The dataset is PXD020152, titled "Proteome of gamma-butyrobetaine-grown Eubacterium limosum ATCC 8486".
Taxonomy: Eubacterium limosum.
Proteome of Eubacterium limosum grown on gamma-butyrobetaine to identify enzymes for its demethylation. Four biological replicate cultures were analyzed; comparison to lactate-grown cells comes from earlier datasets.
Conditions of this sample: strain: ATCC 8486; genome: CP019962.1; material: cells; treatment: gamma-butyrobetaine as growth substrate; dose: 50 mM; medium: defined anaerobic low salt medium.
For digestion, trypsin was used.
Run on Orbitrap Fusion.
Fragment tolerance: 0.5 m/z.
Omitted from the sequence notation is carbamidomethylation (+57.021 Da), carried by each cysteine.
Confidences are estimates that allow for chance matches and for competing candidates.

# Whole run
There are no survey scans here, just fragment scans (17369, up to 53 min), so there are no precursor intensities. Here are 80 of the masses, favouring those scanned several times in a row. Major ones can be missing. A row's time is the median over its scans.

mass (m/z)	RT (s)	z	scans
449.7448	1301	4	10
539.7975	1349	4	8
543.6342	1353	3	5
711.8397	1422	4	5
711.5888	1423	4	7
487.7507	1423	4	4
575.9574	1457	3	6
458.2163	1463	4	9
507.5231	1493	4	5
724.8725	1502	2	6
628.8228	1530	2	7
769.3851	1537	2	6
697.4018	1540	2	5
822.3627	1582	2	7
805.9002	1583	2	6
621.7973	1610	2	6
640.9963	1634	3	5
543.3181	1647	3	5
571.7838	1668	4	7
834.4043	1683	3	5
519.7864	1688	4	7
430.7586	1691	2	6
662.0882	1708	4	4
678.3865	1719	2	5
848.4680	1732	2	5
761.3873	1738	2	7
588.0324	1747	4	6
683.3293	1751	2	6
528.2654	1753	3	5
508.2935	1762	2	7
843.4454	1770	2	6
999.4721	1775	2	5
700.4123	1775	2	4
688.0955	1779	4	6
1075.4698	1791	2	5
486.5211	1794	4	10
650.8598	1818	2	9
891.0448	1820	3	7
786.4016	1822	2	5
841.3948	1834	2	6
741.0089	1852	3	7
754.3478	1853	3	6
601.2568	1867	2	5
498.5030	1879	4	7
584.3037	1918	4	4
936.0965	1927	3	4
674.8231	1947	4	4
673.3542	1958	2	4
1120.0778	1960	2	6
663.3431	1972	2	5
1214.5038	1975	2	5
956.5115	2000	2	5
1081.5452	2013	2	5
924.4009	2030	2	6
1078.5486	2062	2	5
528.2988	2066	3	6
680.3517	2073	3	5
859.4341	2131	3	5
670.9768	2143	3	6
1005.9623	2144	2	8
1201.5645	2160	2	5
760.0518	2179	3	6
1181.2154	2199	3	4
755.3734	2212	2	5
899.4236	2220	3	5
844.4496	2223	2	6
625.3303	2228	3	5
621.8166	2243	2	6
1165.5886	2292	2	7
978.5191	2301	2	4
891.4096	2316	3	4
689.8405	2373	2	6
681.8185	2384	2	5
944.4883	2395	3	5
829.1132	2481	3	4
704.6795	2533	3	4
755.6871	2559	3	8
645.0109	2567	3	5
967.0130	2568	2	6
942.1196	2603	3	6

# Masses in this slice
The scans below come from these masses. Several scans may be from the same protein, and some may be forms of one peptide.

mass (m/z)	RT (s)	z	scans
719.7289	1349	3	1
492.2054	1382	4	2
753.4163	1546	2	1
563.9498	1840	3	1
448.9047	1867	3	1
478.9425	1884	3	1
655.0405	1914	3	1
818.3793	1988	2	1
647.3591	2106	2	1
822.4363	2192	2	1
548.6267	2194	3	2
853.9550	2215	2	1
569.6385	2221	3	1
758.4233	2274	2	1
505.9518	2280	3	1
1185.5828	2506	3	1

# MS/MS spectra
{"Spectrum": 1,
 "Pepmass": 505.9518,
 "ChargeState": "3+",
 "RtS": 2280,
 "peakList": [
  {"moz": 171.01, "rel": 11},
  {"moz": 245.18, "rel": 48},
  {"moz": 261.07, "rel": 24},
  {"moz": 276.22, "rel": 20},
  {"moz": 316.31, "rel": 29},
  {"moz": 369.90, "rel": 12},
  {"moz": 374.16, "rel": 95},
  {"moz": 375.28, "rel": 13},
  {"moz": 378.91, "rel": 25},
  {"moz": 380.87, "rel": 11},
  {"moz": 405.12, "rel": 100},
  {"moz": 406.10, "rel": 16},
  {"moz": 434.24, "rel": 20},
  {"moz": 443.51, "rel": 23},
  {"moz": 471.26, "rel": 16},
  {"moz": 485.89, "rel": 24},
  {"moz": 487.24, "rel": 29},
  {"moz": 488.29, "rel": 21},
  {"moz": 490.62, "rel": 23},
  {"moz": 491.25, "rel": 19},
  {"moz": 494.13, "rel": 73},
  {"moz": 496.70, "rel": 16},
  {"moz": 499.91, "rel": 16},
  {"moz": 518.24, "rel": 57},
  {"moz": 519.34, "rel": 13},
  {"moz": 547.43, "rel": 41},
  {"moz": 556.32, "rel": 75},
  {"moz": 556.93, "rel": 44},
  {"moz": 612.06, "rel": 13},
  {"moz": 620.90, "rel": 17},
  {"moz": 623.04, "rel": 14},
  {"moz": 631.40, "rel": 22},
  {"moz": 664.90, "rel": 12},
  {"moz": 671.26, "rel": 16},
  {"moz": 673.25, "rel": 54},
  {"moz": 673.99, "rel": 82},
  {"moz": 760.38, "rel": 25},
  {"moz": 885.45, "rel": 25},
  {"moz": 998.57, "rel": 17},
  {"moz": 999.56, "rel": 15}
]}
Proposed peptide: GITGSNLLEILETR
Match confidence: near certain, 99%
Source protein: Small ribosomal subunit protein uS4 (rpsD, A0AAC9QTD9)
Ion assignments:
276.22: y2
405.12: y3
518.24: y4
631.40: y5
316.31: y5++
760.38: y6
380.87: y6++
494.13: y8++
623.04: y11++
673.25: y12++
171.01: b2
378.91: b8++
885.45: b9
443.51: b9++
998.57: b10
556.32: b11++
620.90: b12++
671.26: b13++
369.90: b8-H2O++
434.24: b9-H2O++
547.43: b11-H2O++
612.06: b12-H2O++
406.10: y3 isotope
519.34: y4 isotope

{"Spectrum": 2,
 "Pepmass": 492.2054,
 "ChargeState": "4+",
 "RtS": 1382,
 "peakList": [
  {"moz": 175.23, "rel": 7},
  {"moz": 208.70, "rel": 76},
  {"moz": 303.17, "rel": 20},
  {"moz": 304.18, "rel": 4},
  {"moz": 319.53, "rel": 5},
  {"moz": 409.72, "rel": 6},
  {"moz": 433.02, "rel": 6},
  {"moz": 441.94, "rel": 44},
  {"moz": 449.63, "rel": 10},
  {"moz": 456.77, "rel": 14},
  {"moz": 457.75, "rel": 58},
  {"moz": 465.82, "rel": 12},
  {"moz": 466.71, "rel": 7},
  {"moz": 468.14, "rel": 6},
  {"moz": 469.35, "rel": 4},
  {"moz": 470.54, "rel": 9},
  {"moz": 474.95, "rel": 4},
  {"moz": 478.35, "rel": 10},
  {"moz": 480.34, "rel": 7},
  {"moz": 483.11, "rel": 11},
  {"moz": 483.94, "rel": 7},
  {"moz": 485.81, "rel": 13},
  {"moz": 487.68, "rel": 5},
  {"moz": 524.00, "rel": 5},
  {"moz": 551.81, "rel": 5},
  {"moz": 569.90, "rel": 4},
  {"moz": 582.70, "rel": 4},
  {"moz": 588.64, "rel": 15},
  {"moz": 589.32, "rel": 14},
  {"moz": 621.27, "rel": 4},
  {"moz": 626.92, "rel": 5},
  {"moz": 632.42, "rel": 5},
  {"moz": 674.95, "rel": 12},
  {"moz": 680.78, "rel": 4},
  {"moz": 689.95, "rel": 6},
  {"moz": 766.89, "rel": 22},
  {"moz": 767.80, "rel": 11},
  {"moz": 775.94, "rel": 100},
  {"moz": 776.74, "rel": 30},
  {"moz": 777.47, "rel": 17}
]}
Proposed peptide: SDGHCCFFHDN[+0.9840]GDIKR
Match confidence: very likely, 85%
Other contenders: anything else - long shot, 15%
Source protein: Delta-aminolevulinic acid dehydratase (B2M23_11555, A0AAC9QUQ0)
Ion assignments:
303.17: y2
208.70: y3++
478.35: y8++
551.81: y9++
632.42: b10++
689.95: b11++
775.94: b13++
766.89: b13-H2O++
588.64: y5 or y14+++

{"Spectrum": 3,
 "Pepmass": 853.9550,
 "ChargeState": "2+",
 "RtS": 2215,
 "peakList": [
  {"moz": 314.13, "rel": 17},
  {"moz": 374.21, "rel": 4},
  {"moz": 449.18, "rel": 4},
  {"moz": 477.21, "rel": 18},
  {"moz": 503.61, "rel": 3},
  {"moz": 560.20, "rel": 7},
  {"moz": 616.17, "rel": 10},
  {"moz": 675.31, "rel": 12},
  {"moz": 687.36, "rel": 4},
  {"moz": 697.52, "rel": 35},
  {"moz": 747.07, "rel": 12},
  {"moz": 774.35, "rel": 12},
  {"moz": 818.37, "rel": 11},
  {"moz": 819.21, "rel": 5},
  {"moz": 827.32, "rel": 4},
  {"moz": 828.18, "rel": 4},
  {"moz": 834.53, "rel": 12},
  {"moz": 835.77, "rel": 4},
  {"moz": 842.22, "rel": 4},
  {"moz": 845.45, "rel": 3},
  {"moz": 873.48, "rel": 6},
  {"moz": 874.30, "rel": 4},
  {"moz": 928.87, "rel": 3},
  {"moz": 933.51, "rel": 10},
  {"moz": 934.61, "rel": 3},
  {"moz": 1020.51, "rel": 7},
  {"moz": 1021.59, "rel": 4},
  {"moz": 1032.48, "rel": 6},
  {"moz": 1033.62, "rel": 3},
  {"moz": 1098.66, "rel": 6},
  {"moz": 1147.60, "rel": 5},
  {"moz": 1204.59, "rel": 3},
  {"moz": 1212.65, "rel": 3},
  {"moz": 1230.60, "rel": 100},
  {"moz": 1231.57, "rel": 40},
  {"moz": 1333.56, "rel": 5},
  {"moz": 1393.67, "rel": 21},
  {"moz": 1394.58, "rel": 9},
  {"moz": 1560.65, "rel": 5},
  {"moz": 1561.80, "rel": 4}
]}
Proposed peptide: DVVYPLFVVDGENIK
Match confidence: near certain, 99%
Source protein: Delta-aminolevulinic acid dehydratase (B2M23_11555, A0AAC9QUQ0)
Ion assignments:
374.21: y3
560.20: y5
675.31: y6
774.35: y7
873.48: y8
1020.51: y9
1230.60: y11
616.17: y11++
1393.67: y12
697.52: y12++
747.07: y13++
314.13: b3
477.21: b4
687.36: b6
834.53: b7
933.51: b8
1032.48: b9
1147.60: b10
1204.59: b11
1333.56: b12
1560.65: b14
1212.65: y11-H2O
449.18: a4
934.61: b8 isotope
1021.59: y9 isotope
1033.62: b9 isotope
1231.57: y11 isotope
1394.58: y12 isotope
1561.80: b14 isotope

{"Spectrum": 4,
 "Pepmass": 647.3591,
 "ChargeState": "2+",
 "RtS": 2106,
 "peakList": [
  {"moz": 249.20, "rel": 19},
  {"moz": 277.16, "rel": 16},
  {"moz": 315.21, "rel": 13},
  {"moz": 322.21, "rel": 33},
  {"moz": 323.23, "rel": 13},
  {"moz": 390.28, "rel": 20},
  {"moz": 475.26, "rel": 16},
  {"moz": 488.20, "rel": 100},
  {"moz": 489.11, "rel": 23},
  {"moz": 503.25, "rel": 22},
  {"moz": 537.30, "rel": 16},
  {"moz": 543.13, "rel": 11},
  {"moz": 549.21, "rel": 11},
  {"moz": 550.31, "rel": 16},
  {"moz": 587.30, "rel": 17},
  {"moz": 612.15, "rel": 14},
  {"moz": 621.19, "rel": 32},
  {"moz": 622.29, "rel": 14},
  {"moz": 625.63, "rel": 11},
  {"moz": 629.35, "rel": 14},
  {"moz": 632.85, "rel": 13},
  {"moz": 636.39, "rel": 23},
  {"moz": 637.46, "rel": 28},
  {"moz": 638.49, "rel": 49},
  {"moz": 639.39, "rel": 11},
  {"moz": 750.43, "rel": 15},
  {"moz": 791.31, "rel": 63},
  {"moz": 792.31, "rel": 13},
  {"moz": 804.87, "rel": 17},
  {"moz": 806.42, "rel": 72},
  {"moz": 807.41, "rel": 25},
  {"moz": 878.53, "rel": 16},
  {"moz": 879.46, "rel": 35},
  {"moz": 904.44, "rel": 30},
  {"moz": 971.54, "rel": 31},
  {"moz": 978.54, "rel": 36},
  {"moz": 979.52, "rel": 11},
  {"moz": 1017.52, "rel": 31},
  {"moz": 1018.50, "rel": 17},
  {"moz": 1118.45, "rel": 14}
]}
Proposed peptide: YIILFGVPDEK
Match confidence: near certain, 99%
Source protein: Delta-aminolevulinic acid dehydratase (B2M23_11555, A0AAC9QUQ0)
Ion assignments:
488.20: y4
587.30: y5
791.31: y7
904.44: y8
1017.52: y9
277.16: b2
390.28: b3
503.25: b4
806.42: b7
249.20: a2
475.26: a4
638.49: prec-H2O++
489.11: y4 isotope
792.31: y7 isotope
807.41: b7 isotope

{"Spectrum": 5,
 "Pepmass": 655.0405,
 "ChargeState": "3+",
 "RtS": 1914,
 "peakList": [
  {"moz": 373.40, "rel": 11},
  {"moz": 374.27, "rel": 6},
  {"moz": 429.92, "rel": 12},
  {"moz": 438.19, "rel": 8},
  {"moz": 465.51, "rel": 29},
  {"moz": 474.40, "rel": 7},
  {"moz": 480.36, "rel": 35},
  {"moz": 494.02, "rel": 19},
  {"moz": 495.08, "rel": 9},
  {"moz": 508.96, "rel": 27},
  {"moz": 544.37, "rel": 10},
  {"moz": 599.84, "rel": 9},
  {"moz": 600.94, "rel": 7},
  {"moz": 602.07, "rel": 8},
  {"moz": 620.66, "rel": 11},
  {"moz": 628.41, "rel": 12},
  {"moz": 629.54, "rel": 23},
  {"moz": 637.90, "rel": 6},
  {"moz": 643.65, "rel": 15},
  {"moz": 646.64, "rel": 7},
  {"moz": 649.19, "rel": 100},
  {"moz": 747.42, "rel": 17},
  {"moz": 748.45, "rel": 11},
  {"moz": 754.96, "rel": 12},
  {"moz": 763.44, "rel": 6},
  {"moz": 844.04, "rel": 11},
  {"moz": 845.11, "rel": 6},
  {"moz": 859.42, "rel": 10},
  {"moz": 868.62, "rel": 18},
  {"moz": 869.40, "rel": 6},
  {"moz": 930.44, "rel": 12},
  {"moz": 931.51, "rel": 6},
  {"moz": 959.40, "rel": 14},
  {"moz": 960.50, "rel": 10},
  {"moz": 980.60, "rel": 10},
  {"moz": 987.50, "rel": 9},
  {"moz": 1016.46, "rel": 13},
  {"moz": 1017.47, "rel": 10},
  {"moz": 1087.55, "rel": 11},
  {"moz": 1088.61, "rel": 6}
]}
Proposed peptide: QVTLAHIIAGPDPIVYQK
Match confidence: very likely, 90%
Source protein: BMC domain-containing protein (B2M23_09580, A0A0U3E633)
Ion assignments:
438.19: y3
747.42: y6
959.40: y8
480.36: y8++
1016.46: y9
508.96: y9++
1087.55: y10
544.37: y10++
868.62: y16++
474.40: b9++
599.84: b12-H2O++
859.42: b8-NH3 or y16-H2O++
649.19: prec-H2O+++
960.50: y8 isotope
1017.47: y9 isotope
1088.61: y10 isotope

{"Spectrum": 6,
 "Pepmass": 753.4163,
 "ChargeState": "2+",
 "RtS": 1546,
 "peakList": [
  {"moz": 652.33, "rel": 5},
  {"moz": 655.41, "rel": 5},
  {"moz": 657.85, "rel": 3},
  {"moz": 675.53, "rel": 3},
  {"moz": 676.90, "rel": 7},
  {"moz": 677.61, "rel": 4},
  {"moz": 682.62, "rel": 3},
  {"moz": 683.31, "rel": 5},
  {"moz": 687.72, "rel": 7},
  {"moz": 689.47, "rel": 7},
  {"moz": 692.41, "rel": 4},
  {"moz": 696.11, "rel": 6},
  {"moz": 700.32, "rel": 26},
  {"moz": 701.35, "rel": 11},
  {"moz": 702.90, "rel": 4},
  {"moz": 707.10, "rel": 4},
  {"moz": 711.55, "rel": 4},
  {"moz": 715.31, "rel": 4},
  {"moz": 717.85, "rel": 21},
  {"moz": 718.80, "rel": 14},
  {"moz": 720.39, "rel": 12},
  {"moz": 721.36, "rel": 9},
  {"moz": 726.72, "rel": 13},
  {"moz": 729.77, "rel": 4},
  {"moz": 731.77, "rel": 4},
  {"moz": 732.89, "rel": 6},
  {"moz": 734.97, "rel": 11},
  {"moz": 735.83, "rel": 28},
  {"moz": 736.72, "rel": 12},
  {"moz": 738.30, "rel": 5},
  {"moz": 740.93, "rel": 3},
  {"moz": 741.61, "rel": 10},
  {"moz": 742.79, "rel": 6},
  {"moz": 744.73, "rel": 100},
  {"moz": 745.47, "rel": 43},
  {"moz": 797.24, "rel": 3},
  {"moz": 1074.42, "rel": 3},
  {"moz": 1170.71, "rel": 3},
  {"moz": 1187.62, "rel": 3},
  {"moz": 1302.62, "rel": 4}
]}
Proposed peptide: QLVQHAHFLIN[+0.9840]GK
Match confidence: toss-up, 40%
Other contenders: anything else - toss-up, 60%
Source protein: Small ribosomal subunit protein uS4 (rpsD, A0AAC9QTD9), if the peptide is right
Ion assignments:
692.41: y6
689.47: y12++
1074.42: b9
1187.62: b10
1302.62: b11
1170.71: b10-NH3
744.73: prec-H2O++

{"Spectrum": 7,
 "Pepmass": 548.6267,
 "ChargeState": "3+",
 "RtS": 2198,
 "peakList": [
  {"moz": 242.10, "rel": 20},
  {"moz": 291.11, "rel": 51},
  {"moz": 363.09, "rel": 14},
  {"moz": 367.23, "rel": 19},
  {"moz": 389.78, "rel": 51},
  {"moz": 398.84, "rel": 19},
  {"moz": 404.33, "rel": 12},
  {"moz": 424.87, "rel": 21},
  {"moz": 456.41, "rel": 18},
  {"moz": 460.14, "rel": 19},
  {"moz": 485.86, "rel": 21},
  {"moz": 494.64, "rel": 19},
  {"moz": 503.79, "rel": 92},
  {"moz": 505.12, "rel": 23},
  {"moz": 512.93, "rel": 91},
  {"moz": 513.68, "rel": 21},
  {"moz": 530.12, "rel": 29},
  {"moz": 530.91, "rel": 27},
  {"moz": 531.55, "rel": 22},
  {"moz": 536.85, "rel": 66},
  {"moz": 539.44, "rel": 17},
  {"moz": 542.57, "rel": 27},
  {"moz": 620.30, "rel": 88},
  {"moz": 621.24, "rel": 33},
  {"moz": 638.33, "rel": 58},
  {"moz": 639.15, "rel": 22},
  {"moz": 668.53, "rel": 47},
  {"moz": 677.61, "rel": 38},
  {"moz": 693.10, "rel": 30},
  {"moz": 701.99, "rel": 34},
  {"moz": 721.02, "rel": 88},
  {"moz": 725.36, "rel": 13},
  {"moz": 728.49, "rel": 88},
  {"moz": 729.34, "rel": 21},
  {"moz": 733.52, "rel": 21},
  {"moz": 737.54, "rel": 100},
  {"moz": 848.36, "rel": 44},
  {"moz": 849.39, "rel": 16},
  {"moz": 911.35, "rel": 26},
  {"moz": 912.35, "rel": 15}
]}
Proposed peptide: AVAPWLSADLDTLSGK
Match confidence: near certain, 99%
Source protein: Small ribosomal subunit protein uS4 (rpsD, A0AAC9QTD9)
Ion assignments:
291.11: y3
404.33: y4
505.12: y5
620.30: y6
367.23: y7++
848.36: y8
424.87: y8++
460.14: y9++
503.79: y10++
701.99: y13++
737.54: y14++
242.10: b3
638.33: b6
725.36: b7
398.84: b8++
911.35: b9
456.41: b9++
512.93: b10++
677.61: b13++
721.02: b14++
494.64: y10-H2O++
389.78: b8-H2O++
668.53: b13-H2O++
542.57: prec-H2O+++
621.24: y6 isotope
639.15: b6 isotope
849.39: y8 isotope
912.35: b9 isotope

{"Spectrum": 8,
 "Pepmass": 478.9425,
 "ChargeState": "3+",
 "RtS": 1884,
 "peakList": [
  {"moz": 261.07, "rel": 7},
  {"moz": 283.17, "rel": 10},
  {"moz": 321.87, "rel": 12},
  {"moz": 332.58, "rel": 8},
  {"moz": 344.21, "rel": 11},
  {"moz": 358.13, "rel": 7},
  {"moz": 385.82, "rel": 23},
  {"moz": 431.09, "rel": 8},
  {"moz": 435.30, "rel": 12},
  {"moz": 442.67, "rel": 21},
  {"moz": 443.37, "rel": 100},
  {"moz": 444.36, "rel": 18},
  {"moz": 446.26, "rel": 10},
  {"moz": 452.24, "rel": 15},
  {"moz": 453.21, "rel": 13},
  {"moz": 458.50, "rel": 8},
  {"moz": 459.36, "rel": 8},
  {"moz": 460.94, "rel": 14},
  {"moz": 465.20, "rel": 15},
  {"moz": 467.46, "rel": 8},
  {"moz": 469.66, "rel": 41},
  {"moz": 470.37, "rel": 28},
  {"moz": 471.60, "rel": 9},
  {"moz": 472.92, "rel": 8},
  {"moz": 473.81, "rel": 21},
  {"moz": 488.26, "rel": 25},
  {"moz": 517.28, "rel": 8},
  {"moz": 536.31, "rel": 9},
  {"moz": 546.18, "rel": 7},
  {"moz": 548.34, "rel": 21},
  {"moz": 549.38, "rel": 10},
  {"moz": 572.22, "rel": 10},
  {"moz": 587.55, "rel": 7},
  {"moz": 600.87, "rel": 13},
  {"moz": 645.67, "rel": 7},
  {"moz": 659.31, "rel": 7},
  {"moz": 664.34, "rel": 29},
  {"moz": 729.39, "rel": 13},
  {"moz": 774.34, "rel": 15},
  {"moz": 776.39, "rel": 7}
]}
Proposed peptide: HALIILDIDHFK
Match confidence: very likely, 90%
Source protein: Sensor domain-containing diguanylate cyclase (PTZ04_14805, A0ABT5URE2)
Ion assignments:
431.09: y3
546.18: y4
659.31: y5
774.34: y6
435.30: b4
548.34: b5
776.39: b7
472.92: prec-H2O+++
549.38: b5 isotope

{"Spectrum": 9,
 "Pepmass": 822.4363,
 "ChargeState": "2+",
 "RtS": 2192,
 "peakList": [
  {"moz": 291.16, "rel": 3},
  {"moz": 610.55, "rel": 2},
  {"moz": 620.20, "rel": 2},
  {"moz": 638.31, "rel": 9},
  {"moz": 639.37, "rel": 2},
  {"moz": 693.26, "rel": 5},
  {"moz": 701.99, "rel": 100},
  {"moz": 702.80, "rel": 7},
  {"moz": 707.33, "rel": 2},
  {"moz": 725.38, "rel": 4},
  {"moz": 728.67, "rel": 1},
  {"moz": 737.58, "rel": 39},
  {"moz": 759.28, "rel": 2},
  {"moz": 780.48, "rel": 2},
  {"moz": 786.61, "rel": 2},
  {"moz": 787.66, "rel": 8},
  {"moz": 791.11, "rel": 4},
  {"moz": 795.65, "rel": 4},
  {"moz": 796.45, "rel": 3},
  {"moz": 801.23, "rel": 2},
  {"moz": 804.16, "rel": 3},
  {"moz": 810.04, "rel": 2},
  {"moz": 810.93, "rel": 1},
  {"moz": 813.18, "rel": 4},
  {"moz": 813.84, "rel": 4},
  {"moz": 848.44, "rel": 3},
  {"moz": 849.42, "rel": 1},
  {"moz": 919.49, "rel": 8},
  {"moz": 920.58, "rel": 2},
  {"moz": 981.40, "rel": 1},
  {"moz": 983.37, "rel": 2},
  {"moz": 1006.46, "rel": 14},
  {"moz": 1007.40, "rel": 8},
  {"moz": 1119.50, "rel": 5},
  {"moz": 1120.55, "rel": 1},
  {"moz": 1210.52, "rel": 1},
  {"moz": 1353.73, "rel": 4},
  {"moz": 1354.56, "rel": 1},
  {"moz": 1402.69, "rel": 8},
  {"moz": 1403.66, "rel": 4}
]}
Same neutral mass as scan 7, in a different charge state and at about the same time. The peaks in common include that scan's b6, b7, y3, y8, y13++ and y14++.
Proposed peptide: AVAPWLSADLDTLSGK
Match confidence: near certain, 99%
Source protein: Small ribosomal subunit protein uS4 (rpsD, A0AAC9QTD9)
Ion assignments:
291.16: y3
848.44: y8
919.49: y9
1006.46: y10
1119.50: y11
1402.69: y13
701.99: y13++
737.58: y14++
638.31: b6
725.38: b7
796.45: b8
1353.73: b13
707.33: b7-H2O
639.37: b6 isotope
849.42: y8 isotope
920.58: y9 isotope
1007.40: y10 isotope
1120.55: y11 isotope
1354.56: b13 isotope
1403.66: y13 isotope

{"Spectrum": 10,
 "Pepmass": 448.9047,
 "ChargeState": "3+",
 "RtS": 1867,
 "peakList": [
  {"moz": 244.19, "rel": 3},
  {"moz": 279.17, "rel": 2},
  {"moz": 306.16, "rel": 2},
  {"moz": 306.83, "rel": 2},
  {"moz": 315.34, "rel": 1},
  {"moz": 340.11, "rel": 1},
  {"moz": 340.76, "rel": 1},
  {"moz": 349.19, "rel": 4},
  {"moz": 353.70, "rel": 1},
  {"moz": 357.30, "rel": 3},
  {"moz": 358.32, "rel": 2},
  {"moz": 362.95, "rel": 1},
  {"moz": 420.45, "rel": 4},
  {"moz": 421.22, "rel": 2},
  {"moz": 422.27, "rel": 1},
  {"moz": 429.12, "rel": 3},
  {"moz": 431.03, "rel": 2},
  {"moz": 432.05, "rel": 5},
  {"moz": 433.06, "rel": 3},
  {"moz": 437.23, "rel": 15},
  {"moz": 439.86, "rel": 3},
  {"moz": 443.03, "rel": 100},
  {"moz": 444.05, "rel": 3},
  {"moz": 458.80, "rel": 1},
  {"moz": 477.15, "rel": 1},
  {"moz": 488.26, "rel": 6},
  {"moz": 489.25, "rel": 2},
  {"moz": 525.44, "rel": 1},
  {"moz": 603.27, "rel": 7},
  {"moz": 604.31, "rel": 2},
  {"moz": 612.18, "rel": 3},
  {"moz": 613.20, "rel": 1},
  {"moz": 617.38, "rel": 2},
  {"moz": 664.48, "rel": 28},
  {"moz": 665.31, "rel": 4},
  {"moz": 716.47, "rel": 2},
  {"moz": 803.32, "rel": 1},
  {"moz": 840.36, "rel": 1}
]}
Proposed peptide: QYHLSLDMLPK
Match confidence: near certain, 99%
Source protein: Delta-aminolevulinic acid dehydratase (B2M23_11555, A0AAC9QUQ0)
Ion assignments:
244.19: y2
357.30: y3
488.26: y4
603.27: y5
612.18: b5-NH3
443.03: prec-H2O+++
489.25: y4 isotope
604.31: y5 isotope
613.20: b5-NH3 isotope

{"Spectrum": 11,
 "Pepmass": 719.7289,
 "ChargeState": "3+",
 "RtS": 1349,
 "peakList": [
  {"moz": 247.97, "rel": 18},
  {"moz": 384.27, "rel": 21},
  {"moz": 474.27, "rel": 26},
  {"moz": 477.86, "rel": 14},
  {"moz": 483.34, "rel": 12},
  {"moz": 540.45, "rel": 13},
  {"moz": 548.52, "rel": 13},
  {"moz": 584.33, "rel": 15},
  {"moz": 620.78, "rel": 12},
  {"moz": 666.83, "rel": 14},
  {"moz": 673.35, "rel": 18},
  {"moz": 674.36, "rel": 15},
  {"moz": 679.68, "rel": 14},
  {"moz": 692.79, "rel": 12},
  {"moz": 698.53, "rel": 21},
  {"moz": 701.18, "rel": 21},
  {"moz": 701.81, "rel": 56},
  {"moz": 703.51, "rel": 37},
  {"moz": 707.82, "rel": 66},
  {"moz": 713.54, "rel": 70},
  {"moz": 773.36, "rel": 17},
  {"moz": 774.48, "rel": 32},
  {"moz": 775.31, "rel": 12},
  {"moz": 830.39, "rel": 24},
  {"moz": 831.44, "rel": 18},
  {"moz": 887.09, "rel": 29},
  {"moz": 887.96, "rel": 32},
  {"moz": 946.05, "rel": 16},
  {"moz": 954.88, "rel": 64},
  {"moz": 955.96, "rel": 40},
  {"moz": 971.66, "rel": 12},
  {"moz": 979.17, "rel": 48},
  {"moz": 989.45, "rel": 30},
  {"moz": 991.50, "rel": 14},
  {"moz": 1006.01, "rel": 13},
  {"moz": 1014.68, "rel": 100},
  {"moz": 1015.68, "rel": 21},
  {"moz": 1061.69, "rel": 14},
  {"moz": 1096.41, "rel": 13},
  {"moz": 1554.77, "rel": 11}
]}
Proposed peptide: unknown

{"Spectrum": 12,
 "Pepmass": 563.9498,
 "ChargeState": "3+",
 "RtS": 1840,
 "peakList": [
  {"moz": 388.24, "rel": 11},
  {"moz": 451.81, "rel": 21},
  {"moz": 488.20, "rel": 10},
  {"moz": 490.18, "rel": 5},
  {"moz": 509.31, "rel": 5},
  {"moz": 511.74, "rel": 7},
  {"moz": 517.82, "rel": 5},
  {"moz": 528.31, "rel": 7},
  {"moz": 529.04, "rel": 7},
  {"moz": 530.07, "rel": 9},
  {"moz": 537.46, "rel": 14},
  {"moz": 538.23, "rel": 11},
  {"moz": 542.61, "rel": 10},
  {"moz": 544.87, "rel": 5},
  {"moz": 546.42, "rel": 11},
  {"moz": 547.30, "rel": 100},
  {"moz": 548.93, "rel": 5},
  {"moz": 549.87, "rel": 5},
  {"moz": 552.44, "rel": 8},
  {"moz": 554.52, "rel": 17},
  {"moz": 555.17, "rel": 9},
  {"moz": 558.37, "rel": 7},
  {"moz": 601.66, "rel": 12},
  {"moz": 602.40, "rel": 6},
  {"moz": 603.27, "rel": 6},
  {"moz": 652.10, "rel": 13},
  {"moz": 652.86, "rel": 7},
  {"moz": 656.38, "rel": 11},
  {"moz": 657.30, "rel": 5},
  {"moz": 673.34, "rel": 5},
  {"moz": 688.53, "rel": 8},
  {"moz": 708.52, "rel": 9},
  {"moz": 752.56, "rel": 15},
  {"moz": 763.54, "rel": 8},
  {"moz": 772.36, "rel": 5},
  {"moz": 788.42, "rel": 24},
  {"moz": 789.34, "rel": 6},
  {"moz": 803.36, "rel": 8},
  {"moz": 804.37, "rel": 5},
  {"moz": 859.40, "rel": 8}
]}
Proposed peptide: DAEATPAFVDDGIIQK
Match confidence: near certain, 99%
Source protein: Delta-aminolevulinic acid dehydratase (B2M23_11555, A0AAC9QUQ0)
Ion assignments:
388.24: y3
558.37: y5
673.34: y6
788.42: y7
517.82: y9++
752.56: y14++
488.20: b5
803.36: b8
451.81: b9++
708.52: b14++
772.36: b15++
652.10: b13++ or y12++
656.38: b7 or y6-NH3
789.34: y7 isotope
804.37: b8 isotope

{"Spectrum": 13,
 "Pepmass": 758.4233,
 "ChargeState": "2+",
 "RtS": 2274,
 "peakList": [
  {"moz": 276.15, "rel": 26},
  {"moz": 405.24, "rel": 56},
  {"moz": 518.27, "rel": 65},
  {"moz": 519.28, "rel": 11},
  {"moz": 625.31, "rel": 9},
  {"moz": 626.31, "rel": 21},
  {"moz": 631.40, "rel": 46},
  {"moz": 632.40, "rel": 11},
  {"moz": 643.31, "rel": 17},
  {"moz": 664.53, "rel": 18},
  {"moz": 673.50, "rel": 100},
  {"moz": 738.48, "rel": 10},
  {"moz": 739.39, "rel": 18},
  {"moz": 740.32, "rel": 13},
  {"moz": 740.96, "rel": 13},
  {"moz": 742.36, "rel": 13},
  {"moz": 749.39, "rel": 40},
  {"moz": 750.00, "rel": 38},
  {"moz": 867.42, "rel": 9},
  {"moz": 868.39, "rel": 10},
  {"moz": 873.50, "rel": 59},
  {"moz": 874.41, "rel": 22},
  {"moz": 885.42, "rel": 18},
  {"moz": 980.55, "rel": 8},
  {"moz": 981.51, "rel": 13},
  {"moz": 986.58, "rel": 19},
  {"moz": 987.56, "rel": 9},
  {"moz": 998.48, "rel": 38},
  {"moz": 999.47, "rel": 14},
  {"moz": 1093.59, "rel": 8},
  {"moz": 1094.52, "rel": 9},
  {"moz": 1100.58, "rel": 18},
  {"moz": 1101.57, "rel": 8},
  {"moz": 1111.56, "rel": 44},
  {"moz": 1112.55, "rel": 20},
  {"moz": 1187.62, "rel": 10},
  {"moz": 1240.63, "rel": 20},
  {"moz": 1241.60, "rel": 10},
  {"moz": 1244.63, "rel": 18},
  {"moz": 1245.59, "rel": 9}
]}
Same neutral mass as scan 1, in a different charge state and at about the same time. Recurring here: that scan's b9, b10, y2, y3, y4, y5 and y12++.
Proposed peptide: GITGSNLLEILETR
Match confidence: near certain, 99%
Source protein: Small ribosomal subunit protein uS4 (rpsD, A0AAC9QTD9)
Ion assignments:
276.15: y2
405.24: y3
518.27: y4
631.40: y5
873.50: y7
986.58: y8
1100.58: y9
1187.62: y10
1244.63: y11
673.50: y12++
643.31: b7
885.42: b9
998.48: b10
1111.56: b11
1240.63: b12
742.36: y6-H2O
664.53: y12-H2O++
625.31: b7-H2O
626.31: b7-NH3
738.48: b8-H2O
739.39: b8-NH3
867.42: b9-H2O
868.39: b9-NH3
980.55: b10-H2O
981.51: b10-NH3
1093.59: b11-H2O
1094.52: b11-NH3
749.39: prec-H2O++
519.28: y4 isotope
632.40: y5 isotope
874.41: y7 isotope
987.56: y8 isotope
999.47: b10 isotope
1101.57: y9 isotope
1112.55: b11 isotope
1241.60: b12 isotope
1245.59: y11 isotope

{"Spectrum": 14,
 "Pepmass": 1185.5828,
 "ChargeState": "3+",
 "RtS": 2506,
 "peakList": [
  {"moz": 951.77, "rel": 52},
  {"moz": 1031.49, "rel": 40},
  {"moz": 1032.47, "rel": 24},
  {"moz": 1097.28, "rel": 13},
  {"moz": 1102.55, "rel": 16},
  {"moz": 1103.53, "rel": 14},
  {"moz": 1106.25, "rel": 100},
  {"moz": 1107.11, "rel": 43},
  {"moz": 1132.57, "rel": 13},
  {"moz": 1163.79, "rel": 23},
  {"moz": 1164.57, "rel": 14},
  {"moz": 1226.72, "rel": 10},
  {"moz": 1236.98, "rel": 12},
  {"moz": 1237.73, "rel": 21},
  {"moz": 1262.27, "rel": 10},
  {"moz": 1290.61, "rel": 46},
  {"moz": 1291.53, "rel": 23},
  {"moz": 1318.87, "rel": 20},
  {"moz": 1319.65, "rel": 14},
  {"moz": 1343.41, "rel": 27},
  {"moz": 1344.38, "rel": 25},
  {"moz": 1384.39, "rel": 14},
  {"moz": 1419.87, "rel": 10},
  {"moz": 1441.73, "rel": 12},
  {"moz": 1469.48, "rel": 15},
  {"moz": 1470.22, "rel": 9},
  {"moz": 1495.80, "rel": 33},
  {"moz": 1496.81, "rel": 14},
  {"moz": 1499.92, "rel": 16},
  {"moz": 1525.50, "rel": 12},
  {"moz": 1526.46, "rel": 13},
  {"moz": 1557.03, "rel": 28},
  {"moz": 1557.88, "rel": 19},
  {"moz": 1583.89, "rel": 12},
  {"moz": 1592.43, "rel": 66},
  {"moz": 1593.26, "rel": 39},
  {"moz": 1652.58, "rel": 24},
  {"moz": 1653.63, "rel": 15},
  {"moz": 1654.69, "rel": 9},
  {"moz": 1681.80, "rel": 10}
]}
Proposed peptide: not identified

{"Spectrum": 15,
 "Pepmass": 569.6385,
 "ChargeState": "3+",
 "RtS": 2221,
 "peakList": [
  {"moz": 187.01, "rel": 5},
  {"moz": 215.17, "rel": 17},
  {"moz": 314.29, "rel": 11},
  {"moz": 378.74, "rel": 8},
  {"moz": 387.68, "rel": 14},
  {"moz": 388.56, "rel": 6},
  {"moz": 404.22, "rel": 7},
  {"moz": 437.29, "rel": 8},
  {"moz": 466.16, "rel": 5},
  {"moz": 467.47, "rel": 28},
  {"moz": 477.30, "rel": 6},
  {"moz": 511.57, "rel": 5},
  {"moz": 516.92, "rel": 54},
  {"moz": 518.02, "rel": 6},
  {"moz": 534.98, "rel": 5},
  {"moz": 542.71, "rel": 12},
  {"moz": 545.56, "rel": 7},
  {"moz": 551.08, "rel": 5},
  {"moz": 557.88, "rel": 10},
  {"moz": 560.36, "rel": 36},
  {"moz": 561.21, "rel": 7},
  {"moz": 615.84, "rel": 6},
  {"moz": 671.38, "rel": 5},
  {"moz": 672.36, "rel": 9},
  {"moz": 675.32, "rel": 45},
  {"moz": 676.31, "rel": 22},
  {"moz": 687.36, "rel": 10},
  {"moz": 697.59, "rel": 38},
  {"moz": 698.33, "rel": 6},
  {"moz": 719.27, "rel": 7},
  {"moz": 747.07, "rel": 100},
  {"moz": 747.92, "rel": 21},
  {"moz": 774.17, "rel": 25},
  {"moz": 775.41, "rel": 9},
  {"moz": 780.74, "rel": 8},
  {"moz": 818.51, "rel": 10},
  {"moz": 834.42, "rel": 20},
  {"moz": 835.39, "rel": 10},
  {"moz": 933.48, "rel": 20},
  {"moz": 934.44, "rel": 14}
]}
The same neutral mass as scan 3, in a different charge state and at about the same time. Recurring here: that scan's b6, b7, b8, y5, y6, y11++, y12++ and y13++.
Proposed peptide: DVVYPLFVVDGENIK
Match confidence: near certain, 99%
Source protein: Delta-aminolevulinic acid dehydratase (B2M23_11555, A0AAC9QUQ0)
Ion assignments:
560.36: y5
675.32: y6
387.68: y7++
437.29: y8++
615.84: y11++
697.59: y12++
747.07: y13++
215.17: b2
314.29: b3
477.30: b4
687.36: b6
834.42: b7
933.48: b8
467.47: b8++
516.92: b9++
378.74: y7-H2O++
187.01: a2
561.21: y5 isotope
676.31: y6 isotope
835.39: b7 isotope
934.44: b8 isotope

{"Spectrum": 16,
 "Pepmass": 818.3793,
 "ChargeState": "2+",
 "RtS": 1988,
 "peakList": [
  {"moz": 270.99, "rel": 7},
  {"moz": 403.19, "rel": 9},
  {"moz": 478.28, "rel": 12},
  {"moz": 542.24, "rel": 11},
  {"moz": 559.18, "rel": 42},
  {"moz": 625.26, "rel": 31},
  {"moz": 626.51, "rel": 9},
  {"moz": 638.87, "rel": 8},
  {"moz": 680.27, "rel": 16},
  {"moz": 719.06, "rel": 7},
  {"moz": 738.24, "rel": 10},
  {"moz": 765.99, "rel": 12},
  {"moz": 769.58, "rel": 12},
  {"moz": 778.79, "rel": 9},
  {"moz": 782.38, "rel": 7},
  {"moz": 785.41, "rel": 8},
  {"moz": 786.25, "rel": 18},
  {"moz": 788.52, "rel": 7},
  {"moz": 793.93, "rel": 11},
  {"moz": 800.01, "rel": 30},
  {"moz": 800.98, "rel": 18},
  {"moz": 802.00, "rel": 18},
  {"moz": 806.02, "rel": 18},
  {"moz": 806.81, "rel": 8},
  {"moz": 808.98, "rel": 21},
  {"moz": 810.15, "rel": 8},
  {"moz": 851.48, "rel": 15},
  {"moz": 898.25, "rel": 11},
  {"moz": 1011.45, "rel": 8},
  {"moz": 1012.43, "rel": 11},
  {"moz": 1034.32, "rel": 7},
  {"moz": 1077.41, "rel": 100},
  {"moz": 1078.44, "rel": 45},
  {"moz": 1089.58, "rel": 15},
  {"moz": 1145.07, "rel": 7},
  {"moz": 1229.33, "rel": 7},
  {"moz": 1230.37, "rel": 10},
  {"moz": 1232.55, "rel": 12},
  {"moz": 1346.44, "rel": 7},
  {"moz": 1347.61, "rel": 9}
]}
Proposed peptide: SDENLPEILGDYDR
Match confidence: very likely, 90%
Source protein: histidine kinase (B2M23_14085, A0AAC9W3E3)
Ion assignments:
625.26: y5
738.24: y6
851.48: y7
1077.41: y9
559.18: b5
785.41: b7
898.25: b8
1011.45: b9
1346.44: b12
765.99: y13-H2O++
542.24: b5-NH3
1078.44: y9 isotope

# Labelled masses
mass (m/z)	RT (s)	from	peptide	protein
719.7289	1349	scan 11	unlabelled	-
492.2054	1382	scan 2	SDGHCCFFHDN[+0.9840]GDIKR	Delta-aminolevulinic acid dehydratase (A0AAC9QUQ0)
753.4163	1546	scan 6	QLVQHAHFLIN[+0.9840]GK (only a guess)	rpsD, if the peptide is right
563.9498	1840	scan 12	DAEATPAFVDDGIIQK	Delta-aminolevulinic acid dehydratase (A0AAC9QUQ0)
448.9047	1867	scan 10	QYHLSLDMLPK	Delta-aminolevulinic acid dehydratase (A0AAC9QUQ0)
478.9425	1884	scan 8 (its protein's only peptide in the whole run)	HALIILDIDHFK	Sensor domain-containing diguanylate cyclase (A0ABT5URE2) (rests on one peptide)
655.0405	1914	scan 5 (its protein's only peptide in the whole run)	QVTLAHIIAGPDPIVYQK	BMC domain-containing protein (A0A0U3E633) (rests on one peptide)
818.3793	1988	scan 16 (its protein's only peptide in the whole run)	SDENLPEILGDYDR	histidine kinase (A0AAC9W3E3) (rests on one peptide)
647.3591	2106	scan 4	YIILFGVPDEK	Delta-aminolevulinic acid dehydratase (A0AAC9QUQ0)
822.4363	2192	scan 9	AVAPWLSADLDTLSGK	rpsD
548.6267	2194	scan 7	AVAPWLSADLDTLSGK	rpsD
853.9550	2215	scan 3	DVVYPLFVVDGENIK	Delta-aminolevulinic acid dehydratase (A0AAC9QUQ0)
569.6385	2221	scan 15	DVVYPLFVVDGENIK	Delta-aminolevulinic acid dehydratase (A0AAC9QUQ0)
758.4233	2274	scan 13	GITGSNLLEILETR	rpsD
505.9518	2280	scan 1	GITGSNLLEILETR	rpsD
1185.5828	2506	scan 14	unlabelled	-

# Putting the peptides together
- Scans 1, 7, 9 and 13: 2 peptides of Small ribosomal subunit protein uS4 (rpsD, A0AAC9QTD9). These scans cover residues 87-100 and 169-184 of its 209 residues. Scan 6 may belong here too.
- Scans 2, 3, 4, 10, 12 and 15: 5 peptides of Delta-aminolevulinic acid dehydratase (B2M23_11555, A0AAC9QUQ0). These scans cover residues 25-39, 48-58, 70-96 and 121-136 of its 321 residues.